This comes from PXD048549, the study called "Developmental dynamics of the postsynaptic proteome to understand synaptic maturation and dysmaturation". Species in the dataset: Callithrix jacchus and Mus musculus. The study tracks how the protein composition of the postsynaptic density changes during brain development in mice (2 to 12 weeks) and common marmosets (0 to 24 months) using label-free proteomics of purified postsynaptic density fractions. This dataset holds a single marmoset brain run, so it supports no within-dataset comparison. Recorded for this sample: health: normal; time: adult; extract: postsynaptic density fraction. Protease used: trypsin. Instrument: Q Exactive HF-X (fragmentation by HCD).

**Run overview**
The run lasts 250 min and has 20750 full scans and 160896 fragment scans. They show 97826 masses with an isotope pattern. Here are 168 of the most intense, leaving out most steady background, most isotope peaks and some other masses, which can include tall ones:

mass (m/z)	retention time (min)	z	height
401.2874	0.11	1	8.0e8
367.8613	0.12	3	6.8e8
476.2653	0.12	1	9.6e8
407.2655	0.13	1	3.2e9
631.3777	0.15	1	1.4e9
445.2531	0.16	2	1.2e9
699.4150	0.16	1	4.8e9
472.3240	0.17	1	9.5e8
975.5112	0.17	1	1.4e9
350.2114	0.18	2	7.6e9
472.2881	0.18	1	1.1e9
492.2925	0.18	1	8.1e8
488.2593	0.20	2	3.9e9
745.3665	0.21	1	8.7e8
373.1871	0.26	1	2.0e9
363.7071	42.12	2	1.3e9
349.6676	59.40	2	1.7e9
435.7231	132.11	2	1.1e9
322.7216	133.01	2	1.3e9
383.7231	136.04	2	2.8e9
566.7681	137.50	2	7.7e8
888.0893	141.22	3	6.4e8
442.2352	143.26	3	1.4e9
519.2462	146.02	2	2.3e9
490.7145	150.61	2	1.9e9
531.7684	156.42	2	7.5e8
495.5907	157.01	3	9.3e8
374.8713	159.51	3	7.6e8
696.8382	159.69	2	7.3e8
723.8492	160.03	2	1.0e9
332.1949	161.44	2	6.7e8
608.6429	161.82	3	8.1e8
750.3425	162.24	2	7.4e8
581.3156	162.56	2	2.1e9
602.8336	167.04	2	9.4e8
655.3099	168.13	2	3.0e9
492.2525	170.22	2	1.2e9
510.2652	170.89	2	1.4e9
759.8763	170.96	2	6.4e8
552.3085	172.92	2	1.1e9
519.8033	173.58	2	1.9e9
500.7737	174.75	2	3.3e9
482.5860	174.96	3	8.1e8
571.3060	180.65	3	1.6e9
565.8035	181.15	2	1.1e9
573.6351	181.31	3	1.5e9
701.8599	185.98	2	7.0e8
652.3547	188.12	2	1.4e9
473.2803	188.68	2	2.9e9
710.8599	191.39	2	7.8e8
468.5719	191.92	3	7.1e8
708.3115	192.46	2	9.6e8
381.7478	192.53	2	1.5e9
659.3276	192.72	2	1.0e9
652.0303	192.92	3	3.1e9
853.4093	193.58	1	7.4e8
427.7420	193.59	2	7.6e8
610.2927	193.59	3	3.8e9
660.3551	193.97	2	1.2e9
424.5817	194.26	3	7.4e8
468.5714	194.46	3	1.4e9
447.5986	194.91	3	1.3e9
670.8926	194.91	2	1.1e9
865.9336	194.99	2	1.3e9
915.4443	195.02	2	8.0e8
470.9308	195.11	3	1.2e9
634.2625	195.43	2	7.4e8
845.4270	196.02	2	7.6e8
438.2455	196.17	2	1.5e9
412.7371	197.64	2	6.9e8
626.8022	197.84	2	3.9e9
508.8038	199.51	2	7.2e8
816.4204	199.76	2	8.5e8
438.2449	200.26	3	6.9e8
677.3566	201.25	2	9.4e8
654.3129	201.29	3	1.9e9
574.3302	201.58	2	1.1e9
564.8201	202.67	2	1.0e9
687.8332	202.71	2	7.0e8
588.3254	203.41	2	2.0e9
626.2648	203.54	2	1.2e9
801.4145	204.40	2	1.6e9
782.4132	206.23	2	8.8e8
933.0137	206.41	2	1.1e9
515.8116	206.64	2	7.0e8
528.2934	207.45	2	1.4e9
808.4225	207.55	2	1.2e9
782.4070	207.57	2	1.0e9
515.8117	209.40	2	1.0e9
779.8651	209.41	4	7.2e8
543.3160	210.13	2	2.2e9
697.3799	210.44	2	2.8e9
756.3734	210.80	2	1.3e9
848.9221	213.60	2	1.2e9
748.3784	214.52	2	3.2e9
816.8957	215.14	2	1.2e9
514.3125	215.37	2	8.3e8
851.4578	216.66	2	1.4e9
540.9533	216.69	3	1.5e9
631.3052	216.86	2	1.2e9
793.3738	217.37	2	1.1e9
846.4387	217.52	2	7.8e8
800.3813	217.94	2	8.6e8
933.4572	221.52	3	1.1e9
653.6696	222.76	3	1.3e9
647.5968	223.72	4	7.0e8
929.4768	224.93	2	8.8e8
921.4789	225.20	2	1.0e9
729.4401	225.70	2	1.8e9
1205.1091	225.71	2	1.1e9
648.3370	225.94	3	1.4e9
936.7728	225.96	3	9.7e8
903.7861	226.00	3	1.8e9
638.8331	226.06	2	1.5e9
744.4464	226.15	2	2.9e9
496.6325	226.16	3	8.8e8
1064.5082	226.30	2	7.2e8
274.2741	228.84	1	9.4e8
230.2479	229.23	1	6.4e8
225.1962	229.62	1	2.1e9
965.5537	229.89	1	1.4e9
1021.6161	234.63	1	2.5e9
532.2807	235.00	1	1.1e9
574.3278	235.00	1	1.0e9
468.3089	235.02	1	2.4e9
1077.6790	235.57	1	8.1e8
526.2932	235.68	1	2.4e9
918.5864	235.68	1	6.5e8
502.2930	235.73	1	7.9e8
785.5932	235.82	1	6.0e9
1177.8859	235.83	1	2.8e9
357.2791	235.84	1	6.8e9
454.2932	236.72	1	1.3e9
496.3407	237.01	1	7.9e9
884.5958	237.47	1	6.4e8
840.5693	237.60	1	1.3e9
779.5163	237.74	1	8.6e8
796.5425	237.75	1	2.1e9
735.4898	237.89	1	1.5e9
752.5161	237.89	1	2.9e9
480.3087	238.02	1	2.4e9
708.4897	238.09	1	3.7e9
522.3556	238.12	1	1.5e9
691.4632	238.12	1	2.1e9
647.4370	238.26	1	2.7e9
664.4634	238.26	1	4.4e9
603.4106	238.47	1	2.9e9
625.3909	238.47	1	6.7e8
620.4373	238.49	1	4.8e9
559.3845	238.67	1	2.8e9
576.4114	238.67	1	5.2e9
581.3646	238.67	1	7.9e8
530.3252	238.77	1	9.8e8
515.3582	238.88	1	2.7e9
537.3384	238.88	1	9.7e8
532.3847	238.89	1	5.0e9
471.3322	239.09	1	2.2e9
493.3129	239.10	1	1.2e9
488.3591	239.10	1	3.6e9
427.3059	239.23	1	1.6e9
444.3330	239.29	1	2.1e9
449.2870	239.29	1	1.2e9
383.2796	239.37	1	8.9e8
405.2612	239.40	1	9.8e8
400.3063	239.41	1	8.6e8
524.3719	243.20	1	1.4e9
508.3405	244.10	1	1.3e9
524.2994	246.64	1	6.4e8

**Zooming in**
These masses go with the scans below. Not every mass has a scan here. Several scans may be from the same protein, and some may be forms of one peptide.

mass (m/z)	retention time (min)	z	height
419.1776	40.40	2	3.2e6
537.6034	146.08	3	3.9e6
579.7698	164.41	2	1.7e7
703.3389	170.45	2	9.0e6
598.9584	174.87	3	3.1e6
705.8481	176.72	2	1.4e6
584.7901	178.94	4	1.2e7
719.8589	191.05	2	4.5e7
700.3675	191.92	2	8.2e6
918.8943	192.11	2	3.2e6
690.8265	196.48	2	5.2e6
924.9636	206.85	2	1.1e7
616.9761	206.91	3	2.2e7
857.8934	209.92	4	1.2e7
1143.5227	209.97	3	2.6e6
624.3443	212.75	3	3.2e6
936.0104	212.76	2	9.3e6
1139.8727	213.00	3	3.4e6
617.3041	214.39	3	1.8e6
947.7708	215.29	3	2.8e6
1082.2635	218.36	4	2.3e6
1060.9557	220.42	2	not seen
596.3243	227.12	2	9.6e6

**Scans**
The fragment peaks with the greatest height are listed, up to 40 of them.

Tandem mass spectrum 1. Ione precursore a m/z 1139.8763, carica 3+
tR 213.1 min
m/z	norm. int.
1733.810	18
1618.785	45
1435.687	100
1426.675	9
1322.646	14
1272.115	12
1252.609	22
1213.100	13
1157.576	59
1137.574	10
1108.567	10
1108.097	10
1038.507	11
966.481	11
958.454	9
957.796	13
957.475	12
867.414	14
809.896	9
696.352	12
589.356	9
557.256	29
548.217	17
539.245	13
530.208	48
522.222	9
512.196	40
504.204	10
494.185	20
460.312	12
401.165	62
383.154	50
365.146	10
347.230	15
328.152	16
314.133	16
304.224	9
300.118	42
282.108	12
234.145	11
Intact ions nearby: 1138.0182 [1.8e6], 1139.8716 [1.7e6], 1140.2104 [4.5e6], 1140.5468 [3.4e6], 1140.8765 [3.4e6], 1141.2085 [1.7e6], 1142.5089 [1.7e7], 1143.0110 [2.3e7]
Candidate sequences: {"DTTTEPETTQPEGVVVN(+0.98)GREEEQTAEEILSK": 0.90}
What each peak is: y2 at 234.145, b3-H2O at 300.118, internal TEP at 328.152, y3 at 347.230, b4-H2O at 401.165, y4 at 460.312, b5-H2O at 530.208, b5 at 548.217, internal PETTQ at 557.256, y5 at 589.356, y14++ at 809.896, y15++ at 867.414, y17-H2O++ at 957.475, y17++ at 966.481, y21++ at 1157.576, y22-NH3++ at 1213.100, y23++ at 1272.115, y24++ at 1322.646, y26-H2O++ at 1426.675, y26++ at 1435.687, y14 at 1618.785, y15 at 1733.810

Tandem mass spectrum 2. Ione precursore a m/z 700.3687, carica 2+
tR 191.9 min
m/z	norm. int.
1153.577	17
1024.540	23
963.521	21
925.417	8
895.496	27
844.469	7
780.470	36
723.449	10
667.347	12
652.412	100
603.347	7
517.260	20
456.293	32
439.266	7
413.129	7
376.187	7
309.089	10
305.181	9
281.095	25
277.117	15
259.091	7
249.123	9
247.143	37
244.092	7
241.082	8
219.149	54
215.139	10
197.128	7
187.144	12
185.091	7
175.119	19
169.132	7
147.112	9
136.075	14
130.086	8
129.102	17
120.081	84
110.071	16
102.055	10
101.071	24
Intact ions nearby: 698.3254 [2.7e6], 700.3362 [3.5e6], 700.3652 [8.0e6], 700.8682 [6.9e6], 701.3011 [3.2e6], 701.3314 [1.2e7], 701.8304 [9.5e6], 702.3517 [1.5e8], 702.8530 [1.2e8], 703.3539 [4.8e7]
Candidate sequences: {"VFEEDGAPVPALR": 0.99}
What each peak is: imm E at 102.055, imm F at 120.081, internal PV-CO at 169.132, y1 at 175.119, internal PV at 197.128, a2 at 219.149, internal EE-H2O at 241.082, internal DGA at 244.092, b2 at 247.143, internal FE-CO at 249.123, internal EE at 259.091, internal FE at 277.117, b3 at 376.187, y4-NH3 at 439.266, y4 at 456.293, y6 at 652.412, y7 at 723.449, y8 at 780.470, y9 at 895.496, y10 at 1024.540, y11 at 1153.577

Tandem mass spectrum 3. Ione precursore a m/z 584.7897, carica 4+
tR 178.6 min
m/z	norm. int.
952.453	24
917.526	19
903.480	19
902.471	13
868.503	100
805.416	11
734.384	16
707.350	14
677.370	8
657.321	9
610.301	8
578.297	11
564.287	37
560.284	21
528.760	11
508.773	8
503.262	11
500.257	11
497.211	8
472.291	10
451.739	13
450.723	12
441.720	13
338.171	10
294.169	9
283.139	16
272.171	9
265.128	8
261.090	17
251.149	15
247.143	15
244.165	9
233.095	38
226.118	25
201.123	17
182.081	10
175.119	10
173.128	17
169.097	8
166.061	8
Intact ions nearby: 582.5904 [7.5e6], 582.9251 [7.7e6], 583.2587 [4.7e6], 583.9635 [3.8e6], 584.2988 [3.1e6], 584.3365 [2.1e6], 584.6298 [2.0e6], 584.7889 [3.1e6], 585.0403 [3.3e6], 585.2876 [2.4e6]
Candidate sequences: {"HRPHEVGSVQWAGSTFGPMQK": 0.90}
What each peak is: b2 at 294.169, b8-H2O++ at 441.720, b8++ at 450.723, b9++ at 500.257, y4 at 503.262, y5 at 560.284, b10++ at 564.287, b5 at 657.321, y6 at 707.350, y9 at 952.453
Apparently also in the isolation window: C(+58.01)VVHIHTPAGAAVSAMK, charge 3, m/z 583.97; its peaks: b2 at 261.090, b5 at 610.301, y8 at 734.384, y9 at 805.416, y10 at 902.471

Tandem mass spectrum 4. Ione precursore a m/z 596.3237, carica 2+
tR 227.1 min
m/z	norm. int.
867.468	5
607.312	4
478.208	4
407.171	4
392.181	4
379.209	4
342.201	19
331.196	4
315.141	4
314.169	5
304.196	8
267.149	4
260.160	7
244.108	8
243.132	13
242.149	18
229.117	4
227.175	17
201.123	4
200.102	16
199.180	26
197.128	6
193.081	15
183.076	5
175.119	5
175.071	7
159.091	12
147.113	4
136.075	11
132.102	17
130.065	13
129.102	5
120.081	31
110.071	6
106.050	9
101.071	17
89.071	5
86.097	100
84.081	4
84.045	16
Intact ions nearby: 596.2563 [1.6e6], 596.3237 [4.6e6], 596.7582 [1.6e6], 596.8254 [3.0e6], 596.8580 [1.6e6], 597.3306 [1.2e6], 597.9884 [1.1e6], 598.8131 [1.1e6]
Candidate sequences: {"LLDLYGWAQL": 0.99}
What each peak is: imm Q-NH3 at 84.045, imm L/I at 86.097, imm Q at 101.071, y1 at 132.102, imm Y at 136.075, imm W at 159.091, a2 at 199.180, internal AQ at 200.102, internal LD-CO at 201.123, b2 at 227.175, internal LD at 229.117, y2-H2O at 242.149, y2-NH3 at 243.132, internal GW at 244.108, y2 at 260.160, y3-NH3 at 314.169, y3 at 331.196, b3 at 342.201, internal DLY at 392.181, internal YGW at 407.171, internal YGWA at 478.208

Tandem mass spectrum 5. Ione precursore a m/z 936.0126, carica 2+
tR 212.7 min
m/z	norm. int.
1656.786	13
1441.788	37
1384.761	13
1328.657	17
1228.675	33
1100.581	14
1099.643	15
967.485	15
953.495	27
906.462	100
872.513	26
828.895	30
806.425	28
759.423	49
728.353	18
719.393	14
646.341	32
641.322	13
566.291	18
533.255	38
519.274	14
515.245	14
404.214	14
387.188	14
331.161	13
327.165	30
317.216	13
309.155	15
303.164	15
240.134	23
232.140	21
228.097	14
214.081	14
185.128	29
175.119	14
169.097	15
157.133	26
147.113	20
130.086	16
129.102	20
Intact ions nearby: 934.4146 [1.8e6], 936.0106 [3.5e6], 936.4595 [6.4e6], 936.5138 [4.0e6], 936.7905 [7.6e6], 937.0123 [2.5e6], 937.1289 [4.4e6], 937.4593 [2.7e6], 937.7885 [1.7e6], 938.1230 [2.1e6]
Candidate sequences: {"ALSSAGGVENLILLEQEK": 0.99}
What each peak is: y1-H2O at 129.102, y1-NH3 at 130.086, y1 at 147.113, a2 at 157.133, b2 at 185.128, y3-NH3 at 387.188, y3 at 404.214, y4-H2O at 515.245, y4 at 533.255, y5 at 646.341, y6 at 759.423, y7 at 872.513, y9 at 1099.643, y10 at 1228.675, y12 at 1384.761, y13 at 1441.788

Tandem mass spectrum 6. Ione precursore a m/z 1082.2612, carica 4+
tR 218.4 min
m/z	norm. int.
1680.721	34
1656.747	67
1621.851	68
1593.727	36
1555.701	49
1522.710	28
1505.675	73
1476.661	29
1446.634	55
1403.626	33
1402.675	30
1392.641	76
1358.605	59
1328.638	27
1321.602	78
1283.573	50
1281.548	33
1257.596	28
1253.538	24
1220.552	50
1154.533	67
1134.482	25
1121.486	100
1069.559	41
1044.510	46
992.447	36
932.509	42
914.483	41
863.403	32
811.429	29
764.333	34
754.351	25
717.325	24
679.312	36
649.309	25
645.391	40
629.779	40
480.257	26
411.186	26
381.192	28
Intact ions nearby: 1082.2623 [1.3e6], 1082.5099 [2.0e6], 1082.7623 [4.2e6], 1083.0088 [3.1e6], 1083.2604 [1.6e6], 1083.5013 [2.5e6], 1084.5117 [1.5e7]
Candidate sequences: {"QIADFM(+15.99)ASTSHAVFPTSSMNVSM(+15.99)MTPINDLHTADSLNLAK": 0.35, "QIADFM(+15.99)ASTSHAVFPTSSMNVSMM(+15.99)TPINDLHTADSLNLAK": 0.25}
Same sequence; the site is what is uncertain.
What each peak is, taking the likeliest candidate: b4-NH3 at 411.186, b12-H2O++ at 629.779, y6 at 645.391, b13-H2O++ at 679.312, y15++ at 811.429, y9-H2O at 914.483, y9 at 932.509, y19++ at 1044.510, y10 at 1069.559, b22-H2O++ at 1154.533, b13-NH3 at 1358.605, y26++ at 1402.675, b14-NH3 at 1505.675, b14 at 1522.710, y15 at 1621.851

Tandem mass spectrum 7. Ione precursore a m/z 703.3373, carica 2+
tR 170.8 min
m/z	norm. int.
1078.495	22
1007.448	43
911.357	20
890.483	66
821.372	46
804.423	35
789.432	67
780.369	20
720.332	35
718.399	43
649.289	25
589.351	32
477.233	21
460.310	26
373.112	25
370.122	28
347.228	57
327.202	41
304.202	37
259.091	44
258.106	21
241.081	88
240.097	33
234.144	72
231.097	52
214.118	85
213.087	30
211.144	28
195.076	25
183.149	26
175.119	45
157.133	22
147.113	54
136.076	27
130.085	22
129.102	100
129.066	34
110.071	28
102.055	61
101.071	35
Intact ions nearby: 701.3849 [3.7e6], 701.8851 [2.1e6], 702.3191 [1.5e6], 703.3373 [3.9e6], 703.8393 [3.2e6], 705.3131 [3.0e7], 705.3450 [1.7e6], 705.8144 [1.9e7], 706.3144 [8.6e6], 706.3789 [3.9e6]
Compared with scan 1, the neutral mass is about 2011.95 Da lighter. Recurring here: that scan's y2, y3, y4 and y5.
Candidate sequences: {"EEEQTAEEILSK": 0.99}
What each peak is: imm Q at 101.071, a1 at 102.055, y1-H2O at 129.102, y1-NH3 at 130.085, y1 at 147.113, a2 at 231.097, y2 at 234.144, internal EQ-H2O at 240.097, b2-H2O at 241.081, internal EQ at 258.106, b2 at 259.091, y3 at 347.228, b3-H2O at 370.122, y4 at 460.310, y5 at 589.351, y6 at 718.399, y7 at 789.432, y8 at 890.483

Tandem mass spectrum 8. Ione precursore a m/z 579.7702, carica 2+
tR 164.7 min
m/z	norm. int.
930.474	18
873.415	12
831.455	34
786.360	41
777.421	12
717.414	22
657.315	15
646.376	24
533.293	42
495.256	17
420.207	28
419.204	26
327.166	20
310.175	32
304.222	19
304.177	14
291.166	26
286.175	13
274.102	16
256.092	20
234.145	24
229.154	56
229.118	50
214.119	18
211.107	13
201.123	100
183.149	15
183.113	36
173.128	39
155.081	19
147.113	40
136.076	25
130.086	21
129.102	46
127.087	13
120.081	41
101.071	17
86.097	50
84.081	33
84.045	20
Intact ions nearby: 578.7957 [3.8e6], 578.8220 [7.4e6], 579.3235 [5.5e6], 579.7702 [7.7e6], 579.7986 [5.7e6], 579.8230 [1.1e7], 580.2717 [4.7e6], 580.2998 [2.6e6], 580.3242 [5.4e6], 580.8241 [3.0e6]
Candidate sequences: {"GDTVEEAFYK": 0.99}
What each peak is: imm E-H2O at 84.045, imm K-NH3 at 84.081, imm F at 120.081, y1-H2O at 129.102, y1-NH3 at 130.086, imm Y at 136.076, y1 at 147.113, b3-H2O at 256.092, b3 at 274.102, y2 at 310.175, y5 at 657.315, y6 at 786.360

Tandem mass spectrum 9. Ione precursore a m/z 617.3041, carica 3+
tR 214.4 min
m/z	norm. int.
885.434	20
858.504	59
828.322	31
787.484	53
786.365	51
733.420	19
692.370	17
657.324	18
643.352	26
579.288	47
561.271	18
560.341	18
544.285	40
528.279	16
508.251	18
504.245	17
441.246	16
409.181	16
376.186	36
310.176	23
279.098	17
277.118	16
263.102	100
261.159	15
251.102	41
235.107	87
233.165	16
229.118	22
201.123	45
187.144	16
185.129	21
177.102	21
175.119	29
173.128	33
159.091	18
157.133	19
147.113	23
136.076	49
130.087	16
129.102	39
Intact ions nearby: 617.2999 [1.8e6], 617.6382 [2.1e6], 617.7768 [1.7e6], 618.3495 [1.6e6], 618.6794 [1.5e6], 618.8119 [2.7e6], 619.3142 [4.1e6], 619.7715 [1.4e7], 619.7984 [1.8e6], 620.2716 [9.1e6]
Relative to scan 8, the neutral mass is about 691.36 Da heavier. Shared peaks include scan 8's y1, y2, y5 and y6.
Candidate sequences: {"N(+0.98)HGVVALGDTVEEAFYK": 0.98}
What each peak is: y1-H2O at 129.102, y1-NH3 at 130.087, imm Y at 136.076, y1 at 147.113, y2 at 310.176, b4 at 409.181, b5 at 508.251, y4 at 528.279, b6 at 579.288, y5 at 657.324, b7 at 692.370, y6 at 786.365, y7 at 885.434

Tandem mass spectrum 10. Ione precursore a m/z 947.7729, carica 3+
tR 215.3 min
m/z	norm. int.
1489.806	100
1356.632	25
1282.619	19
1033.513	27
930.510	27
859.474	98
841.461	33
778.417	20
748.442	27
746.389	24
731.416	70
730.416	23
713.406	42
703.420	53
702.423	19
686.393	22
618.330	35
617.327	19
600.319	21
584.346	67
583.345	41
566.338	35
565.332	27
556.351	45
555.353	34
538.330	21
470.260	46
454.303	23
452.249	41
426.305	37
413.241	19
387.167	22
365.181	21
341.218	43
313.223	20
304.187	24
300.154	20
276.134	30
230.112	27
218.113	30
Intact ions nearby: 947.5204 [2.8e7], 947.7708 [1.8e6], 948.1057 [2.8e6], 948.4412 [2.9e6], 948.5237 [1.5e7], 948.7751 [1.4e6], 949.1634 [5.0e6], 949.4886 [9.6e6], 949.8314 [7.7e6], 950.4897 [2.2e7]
Candidate sequences: {"DDSEETVPNPFSQLTDQELEEYKK": 0.60}
What each peak is: y17++ at 1033.513, y10 at 1282.619

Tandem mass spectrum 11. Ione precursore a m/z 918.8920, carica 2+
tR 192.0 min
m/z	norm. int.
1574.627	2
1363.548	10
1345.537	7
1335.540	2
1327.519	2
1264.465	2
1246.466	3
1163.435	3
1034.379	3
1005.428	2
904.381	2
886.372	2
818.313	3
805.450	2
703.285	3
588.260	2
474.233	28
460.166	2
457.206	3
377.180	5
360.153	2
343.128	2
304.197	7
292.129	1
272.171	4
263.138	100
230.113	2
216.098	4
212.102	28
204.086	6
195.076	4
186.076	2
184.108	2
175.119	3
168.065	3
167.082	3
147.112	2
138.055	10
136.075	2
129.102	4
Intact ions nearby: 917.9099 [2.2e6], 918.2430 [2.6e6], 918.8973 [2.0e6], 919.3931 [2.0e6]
Candidate sequences: {"GDADTKDDSEETVPNPF": 0.99}
What each peak is: internal PN-CO at 184.108, internal PN at 212.102, a3 at 216.098, y2 at 263.138, y3-NH3 at 360.153, y3 at 377.180, y4-NH3 at 457.206, b5 at 460.166, y4 at 474.233, b6 at 588.260, b7 at 703.285, b8 at 818.313, b10 at 1034.379, b11 at 1163.435, b12-H2O at 1246.466, b12 at 1264.465, b13-H2O at 1345.537, b13 at 1363.548, b15 at 1574.627

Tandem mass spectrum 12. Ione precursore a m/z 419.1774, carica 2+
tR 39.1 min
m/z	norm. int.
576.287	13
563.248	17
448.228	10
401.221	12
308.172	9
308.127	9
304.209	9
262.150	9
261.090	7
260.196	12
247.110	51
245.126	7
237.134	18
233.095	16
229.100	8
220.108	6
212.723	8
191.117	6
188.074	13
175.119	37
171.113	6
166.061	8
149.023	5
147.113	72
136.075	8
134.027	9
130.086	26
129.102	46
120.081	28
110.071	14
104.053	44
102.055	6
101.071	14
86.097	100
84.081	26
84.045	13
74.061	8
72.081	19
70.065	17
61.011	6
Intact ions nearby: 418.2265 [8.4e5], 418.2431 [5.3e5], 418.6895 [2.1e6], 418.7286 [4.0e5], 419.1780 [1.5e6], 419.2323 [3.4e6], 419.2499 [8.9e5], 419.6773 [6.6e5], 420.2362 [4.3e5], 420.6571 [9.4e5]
Candidate sequences: {"C(+58.01)LGPTC(+58.01)K": 0.90}
What each peak is: imm P at 70.065, imm T at 74.061, imm K-NH3 at 84.081, imm L/I at 86.097, y1-H2O at 129.102, y1-NH3 at 130.086, a1 at 134.027, y1 at 147.113, a2 at 247.110, y2 at 308.127, y5 at 563.248

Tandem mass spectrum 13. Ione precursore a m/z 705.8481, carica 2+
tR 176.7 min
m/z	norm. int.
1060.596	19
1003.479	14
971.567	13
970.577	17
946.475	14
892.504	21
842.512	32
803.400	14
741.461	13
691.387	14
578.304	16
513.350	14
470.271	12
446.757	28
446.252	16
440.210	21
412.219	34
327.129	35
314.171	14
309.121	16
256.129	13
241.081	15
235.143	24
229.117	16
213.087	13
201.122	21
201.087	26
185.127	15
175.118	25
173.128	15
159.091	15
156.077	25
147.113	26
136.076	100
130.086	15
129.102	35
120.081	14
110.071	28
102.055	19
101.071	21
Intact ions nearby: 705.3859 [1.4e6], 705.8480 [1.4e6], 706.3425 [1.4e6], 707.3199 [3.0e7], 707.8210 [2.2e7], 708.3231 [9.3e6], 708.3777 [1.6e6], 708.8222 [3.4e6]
Candidate sequences: {"NHGVVALGDTVEEA": 0.60}
What each peak is: imm E at 102.055, imm H at 110.071, y2-H2O at 201.087, b6 at 578.304, b7 at 691.387, b10-H2O at 946.475, y10 at 1003.479

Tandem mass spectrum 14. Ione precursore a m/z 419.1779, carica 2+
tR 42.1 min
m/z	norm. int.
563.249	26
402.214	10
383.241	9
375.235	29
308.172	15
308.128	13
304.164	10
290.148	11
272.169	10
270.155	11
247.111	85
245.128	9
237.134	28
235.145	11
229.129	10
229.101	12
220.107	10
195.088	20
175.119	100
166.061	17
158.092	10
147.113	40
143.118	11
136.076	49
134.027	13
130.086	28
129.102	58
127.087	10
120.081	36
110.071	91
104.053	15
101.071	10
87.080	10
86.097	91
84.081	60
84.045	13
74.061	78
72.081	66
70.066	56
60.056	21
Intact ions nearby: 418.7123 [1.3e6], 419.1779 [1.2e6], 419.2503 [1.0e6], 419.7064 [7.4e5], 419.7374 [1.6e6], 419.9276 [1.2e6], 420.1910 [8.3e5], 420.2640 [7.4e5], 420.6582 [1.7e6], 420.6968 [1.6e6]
The same precursor as scan 12, but 3 min later. Recurring here: scan 12's y1, y2 and y5.
Candidate sequences: {"C(+58.01)LGPTC(+58.01)K": 0.90}
What each peak is: imm P at 70.066, imm T at 74.061, imm K-NH3 at 84.081, imm L/I at 86.097, y1-H2O at 129.102, y1-NH3 at 130.086, a1 at 134.027, y1 at 147.113, a2 at 247.111, y2 at 308.128, y5 at 563.249

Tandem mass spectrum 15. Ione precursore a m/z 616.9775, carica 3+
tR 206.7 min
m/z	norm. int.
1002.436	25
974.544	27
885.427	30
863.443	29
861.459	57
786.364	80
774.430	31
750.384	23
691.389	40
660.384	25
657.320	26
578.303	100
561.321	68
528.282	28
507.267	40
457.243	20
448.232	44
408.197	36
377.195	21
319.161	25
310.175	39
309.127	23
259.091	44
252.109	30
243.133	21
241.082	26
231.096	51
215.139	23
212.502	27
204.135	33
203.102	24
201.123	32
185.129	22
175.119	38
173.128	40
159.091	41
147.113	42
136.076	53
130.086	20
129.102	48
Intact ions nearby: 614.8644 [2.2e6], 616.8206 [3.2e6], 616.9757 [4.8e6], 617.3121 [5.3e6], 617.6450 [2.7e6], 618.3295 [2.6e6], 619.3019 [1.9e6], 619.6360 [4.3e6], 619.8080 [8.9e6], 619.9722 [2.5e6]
Against scan 9, the neutral mass is about 0.98 Da lighter. Recurring here: scan 9's y1, y2, y4, y5, y6 and y7. Shifted by that mass: scan 9's b4 to 408.197, b5 to 507.267, b6 to 578.303, b7 to 691.389.
Candidate sequences: {"NHGVVALGDTVEEAFYK": 0.99}
What each peak is: y1-H2O at 129.102, y1-NH3 at 130.086, imm Y at 136.076, y1 at 147.113, internal TV-CO at 173.128, internal AL at 185.129, internal TV at 201.123, internal EE-CO at 231.096, internal EE-H2O at 241.082, b2 at 252.109, internal EE at 259.091, b3 at 309.127, y2 at 310.175, b4 at 408.197, y3 at 457.243, b5 at 507.267, y4 at 528.282, b6 at 578.303, y5 at 657.320, b7 at 691.389, y6 at 786.364, b9 at 863.443, y7 at 885.427

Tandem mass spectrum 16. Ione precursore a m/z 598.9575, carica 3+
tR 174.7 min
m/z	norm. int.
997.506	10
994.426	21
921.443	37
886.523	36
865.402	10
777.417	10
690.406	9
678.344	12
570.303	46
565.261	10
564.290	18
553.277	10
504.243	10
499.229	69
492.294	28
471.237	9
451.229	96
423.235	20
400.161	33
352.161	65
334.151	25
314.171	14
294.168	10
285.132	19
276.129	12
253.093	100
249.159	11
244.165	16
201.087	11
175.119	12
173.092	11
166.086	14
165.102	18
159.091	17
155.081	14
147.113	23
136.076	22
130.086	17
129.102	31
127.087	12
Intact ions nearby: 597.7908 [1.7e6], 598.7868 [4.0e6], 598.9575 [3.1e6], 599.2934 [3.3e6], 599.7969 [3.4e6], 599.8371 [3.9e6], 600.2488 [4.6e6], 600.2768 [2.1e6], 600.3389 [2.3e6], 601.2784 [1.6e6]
Candidate sequences: {"HRPHEVGSVQWAGSTF": 0.60}
What each peak is: imm W at 159.091, y1 at 166.086, b2 at 294.168, y15+++ at 553.277, b10++ at 564.290

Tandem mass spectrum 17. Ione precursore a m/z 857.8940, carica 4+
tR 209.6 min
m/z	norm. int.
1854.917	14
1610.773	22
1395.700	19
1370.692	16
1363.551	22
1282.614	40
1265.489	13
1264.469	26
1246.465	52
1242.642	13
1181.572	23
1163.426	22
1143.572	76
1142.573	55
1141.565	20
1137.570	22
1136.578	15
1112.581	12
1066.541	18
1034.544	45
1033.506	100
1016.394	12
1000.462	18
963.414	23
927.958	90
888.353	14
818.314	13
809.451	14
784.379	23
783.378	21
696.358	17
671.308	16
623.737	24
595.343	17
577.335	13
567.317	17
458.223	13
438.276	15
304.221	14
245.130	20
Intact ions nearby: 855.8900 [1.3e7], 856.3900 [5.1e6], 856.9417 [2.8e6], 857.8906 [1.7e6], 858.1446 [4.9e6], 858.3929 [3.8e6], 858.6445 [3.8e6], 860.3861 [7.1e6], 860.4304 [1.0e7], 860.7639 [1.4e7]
Against scan 11, the neutral mass is about 1591.78 Da heavier. Recurring here: that scan's b8, b11, b12 and b13. Shifted by that mass: that scan's y2 to 1854.917 (y15 here).
Candidate sequences: {"GDADTKDDSEETVPNPFSQLTDQELEEYKK": 0.90}
What each peak is: internal PF at 245.130, y3 at 438.276, internal QLTD at 458.223, y4 at 567.317, b12-H2O++ at 623.737, y5 at 696.358, y6 at 809.451, b8 at 818.314, y15++ at 927.958, b10-H2O at 1016.394, y17++ at 1033.506, y8 at 1066.541, b11 at 1163.426, y9 at 1181.572, b12-H2O at 1246.465, b12 at 1264.469, y10 at 1282.614, b13 at 1363.551, y11 at 1395.700, y13 at 1610.773, y15 at 1854.917

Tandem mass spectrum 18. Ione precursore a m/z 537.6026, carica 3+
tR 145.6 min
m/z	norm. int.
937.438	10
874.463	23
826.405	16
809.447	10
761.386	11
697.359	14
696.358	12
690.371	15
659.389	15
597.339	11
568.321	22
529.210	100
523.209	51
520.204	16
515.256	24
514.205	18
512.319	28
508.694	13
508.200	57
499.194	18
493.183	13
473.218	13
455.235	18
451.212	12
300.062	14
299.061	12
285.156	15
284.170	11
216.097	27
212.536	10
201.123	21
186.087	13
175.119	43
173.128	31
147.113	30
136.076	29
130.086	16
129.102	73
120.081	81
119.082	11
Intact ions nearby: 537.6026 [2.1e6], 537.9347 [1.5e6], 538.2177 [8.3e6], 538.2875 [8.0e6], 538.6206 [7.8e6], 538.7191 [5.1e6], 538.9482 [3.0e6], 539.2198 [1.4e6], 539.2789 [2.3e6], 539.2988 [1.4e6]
Candidate sequences: {"SQLTDQELEEYKK": 0.85}
What each peak is: y1-H2O at 129.102, y1-NH3 at 130.086, imm Y at 136.076, y1 at 147.113, b2 at 216.097, y5 at 696.358, y6 at 809.447

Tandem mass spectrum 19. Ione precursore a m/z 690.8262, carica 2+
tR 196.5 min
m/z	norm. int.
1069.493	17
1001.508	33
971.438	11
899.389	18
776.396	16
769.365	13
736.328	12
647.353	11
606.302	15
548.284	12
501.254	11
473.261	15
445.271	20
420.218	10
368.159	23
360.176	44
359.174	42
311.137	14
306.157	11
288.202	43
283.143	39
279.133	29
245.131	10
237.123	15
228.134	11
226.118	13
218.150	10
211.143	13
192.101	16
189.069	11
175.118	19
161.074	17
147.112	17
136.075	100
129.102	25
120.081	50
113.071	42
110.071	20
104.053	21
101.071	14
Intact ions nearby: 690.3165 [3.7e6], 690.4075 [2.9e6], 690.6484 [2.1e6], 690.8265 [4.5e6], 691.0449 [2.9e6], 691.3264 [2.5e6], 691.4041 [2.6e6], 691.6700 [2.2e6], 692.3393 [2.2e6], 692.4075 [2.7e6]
Candidate sequences: {"YTDPQEVLEMR": 0.99}
What each peak is: imm Q at 101.071, imm M at 104.053, imm Y at 136.075, y1 at 175.118, a2 at 237.123, y2 at 306.157, y8++ at 501.254, y4 at 548.284, y5 at 647.353, y6 at 776.396, y8 at 1001.508

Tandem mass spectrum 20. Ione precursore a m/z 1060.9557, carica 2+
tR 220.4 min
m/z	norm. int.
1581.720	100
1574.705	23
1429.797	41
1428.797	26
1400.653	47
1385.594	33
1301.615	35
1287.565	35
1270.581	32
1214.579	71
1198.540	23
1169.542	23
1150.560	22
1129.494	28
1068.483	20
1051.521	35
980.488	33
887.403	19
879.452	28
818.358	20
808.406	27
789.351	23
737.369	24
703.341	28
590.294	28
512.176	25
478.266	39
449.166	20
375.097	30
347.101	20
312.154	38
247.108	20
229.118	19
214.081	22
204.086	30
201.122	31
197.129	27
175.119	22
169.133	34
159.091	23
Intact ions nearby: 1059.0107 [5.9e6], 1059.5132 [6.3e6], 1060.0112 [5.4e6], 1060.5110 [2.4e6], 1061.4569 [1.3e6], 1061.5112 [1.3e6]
Candidate sequences: {"GSSC(+58.01)FPVDTTGFC(+58.01)LHSAIY": 0.90}
What each peak is: b3-H2O at 214.081, internal PVD at 312.154, b4-H2O at 375.097, y5 at 590.294, y9 at 1068.483, y10 at 1169.542, y11 at 1270.581, y12 at 1385.594, y14 at 1581.720

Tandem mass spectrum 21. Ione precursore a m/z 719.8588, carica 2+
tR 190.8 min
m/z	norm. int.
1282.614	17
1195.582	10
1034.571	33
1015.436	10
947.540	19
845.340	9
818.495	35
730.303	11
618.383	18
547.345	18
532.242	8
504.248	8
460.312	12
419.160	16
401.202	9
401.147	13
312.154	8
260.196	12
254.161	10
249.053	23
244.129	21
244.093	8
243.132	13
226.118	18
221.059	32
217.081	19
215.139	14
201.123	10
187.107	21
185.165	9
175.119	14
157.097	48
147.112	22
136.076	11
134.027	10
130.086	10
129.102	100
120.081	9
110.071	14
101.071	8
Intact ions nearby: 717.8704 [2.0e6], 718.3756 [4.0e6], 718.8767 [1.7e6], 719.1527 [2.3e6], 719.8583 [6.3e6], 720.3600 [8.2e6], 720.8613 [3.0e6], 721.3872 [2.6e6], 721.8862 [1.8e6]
Candidate sequences: {"GVSC(+58.01)SEVTASSLIK": 0.99}
What each peak is: a2 at 129.102, y1-NH3 at 130.086, y1 at 147.112, b2 at 157.097, internal VS at 187.107, internal VT at 201.123, internal SE at 217.081, internal SC(+58.01)-CO at 221.059, b3-H2O at 226.118, b3 at 244.129, internal SC(+58.01) at 249.053, y2 at 260.196, internal EVTA at 401.202, y4 at 460.312, y5 at 547.345, y6 at 618.383, y8 at 818.495, y9 at 947.540, y10 at 1034.571, y11 at 1195.582, y12 at 1282.614

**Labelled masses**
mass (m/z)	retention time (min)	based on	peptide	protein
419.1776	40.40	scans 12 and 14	C(+58.01)LGPTC(+58.01)K	ADD2
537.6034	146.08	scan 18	SQLTDQELEEYKK	ADD2
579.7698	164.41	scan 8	GDTVEEAFYK	ADD2
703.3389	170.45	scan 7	EEEQTAEEILSK	ADD2
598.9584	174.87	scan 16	HRPHEVGSVQWAGSTF (uncertain)	ADD2, if the peptide is right
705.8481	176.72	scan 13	NHGVVALGDTVEEA (uncertain)	ADD2, if the peptide is right
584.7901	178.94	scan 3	HRPHEVGSVQWAGSTFGPMQK	ADD2
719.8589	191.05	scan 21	GVSC(+58.01)SEVTASSLIK	ADD2
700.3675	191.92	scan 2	VFEEDGAPVPALR	ADD2
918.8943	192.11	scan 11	GDADTKDDSEETVPNPF	ADD2
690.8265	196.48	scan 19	YTDPQEVLEMR	ADD2
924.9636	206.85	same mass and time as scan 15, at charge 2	NHGVVALGDTVEEAFYK	ADD2
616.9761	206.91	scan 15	NHGVVALGDTVEEAFYK	ADD2
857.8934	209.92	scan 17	GDADTKDDSEETVPNPFSQLTDQELEEYKK	ADD2
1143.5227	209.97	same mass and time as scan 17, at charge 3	GDADTKDDSEETVPNPFSQLTDQELEEYKK	ADD2
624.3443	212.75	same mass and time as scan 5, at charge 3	ALSSAGGVENLILLEQEK	ADD2
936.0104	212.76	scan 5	ALSSAGGVENLILLEQEK	ADD2
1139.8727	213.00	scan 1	DTTTEPETTQPEGVVVN(+0.98)GREEEQTAEEILSK	ADD2
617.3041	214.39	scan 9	N(+0.98)HGVVALGDTVEEAFYK	ADD2
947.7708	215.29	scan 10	DDSEETVPNPFSQLTDQELEEYKK (uncertain)	ADD2, if the peptide is right
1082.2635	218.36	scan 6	QIADFM(+15.99)ASTSHAVFPTSSMNVSM(+15.99)MTPINDLHTADSLNLAK (only a guess)	ADD2, if the peptide is right
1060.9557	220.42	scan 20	GSSC(+58.01)FPVDTTGFC(+58.01)LHSAIY	ADD2
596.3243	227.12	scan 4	LLDLYGWAQL	ADD2

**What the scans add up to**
- Scans 1, 2, 3, 4, 5, 7, 8, 9, 11, 12, 14, 15, 17, 18, 19, 20 and 21: 15 peptides of Adducin 2 (ADD2, A0A2R8MXG8). These scans cover residues 162-171, 193-206, 217-235, 296-302, 308-324, 338-376, 427-439, 508-518, 560-589 and 653-683 of its 745 residues. Scans 6, 10, 13 and 16 may belong here too.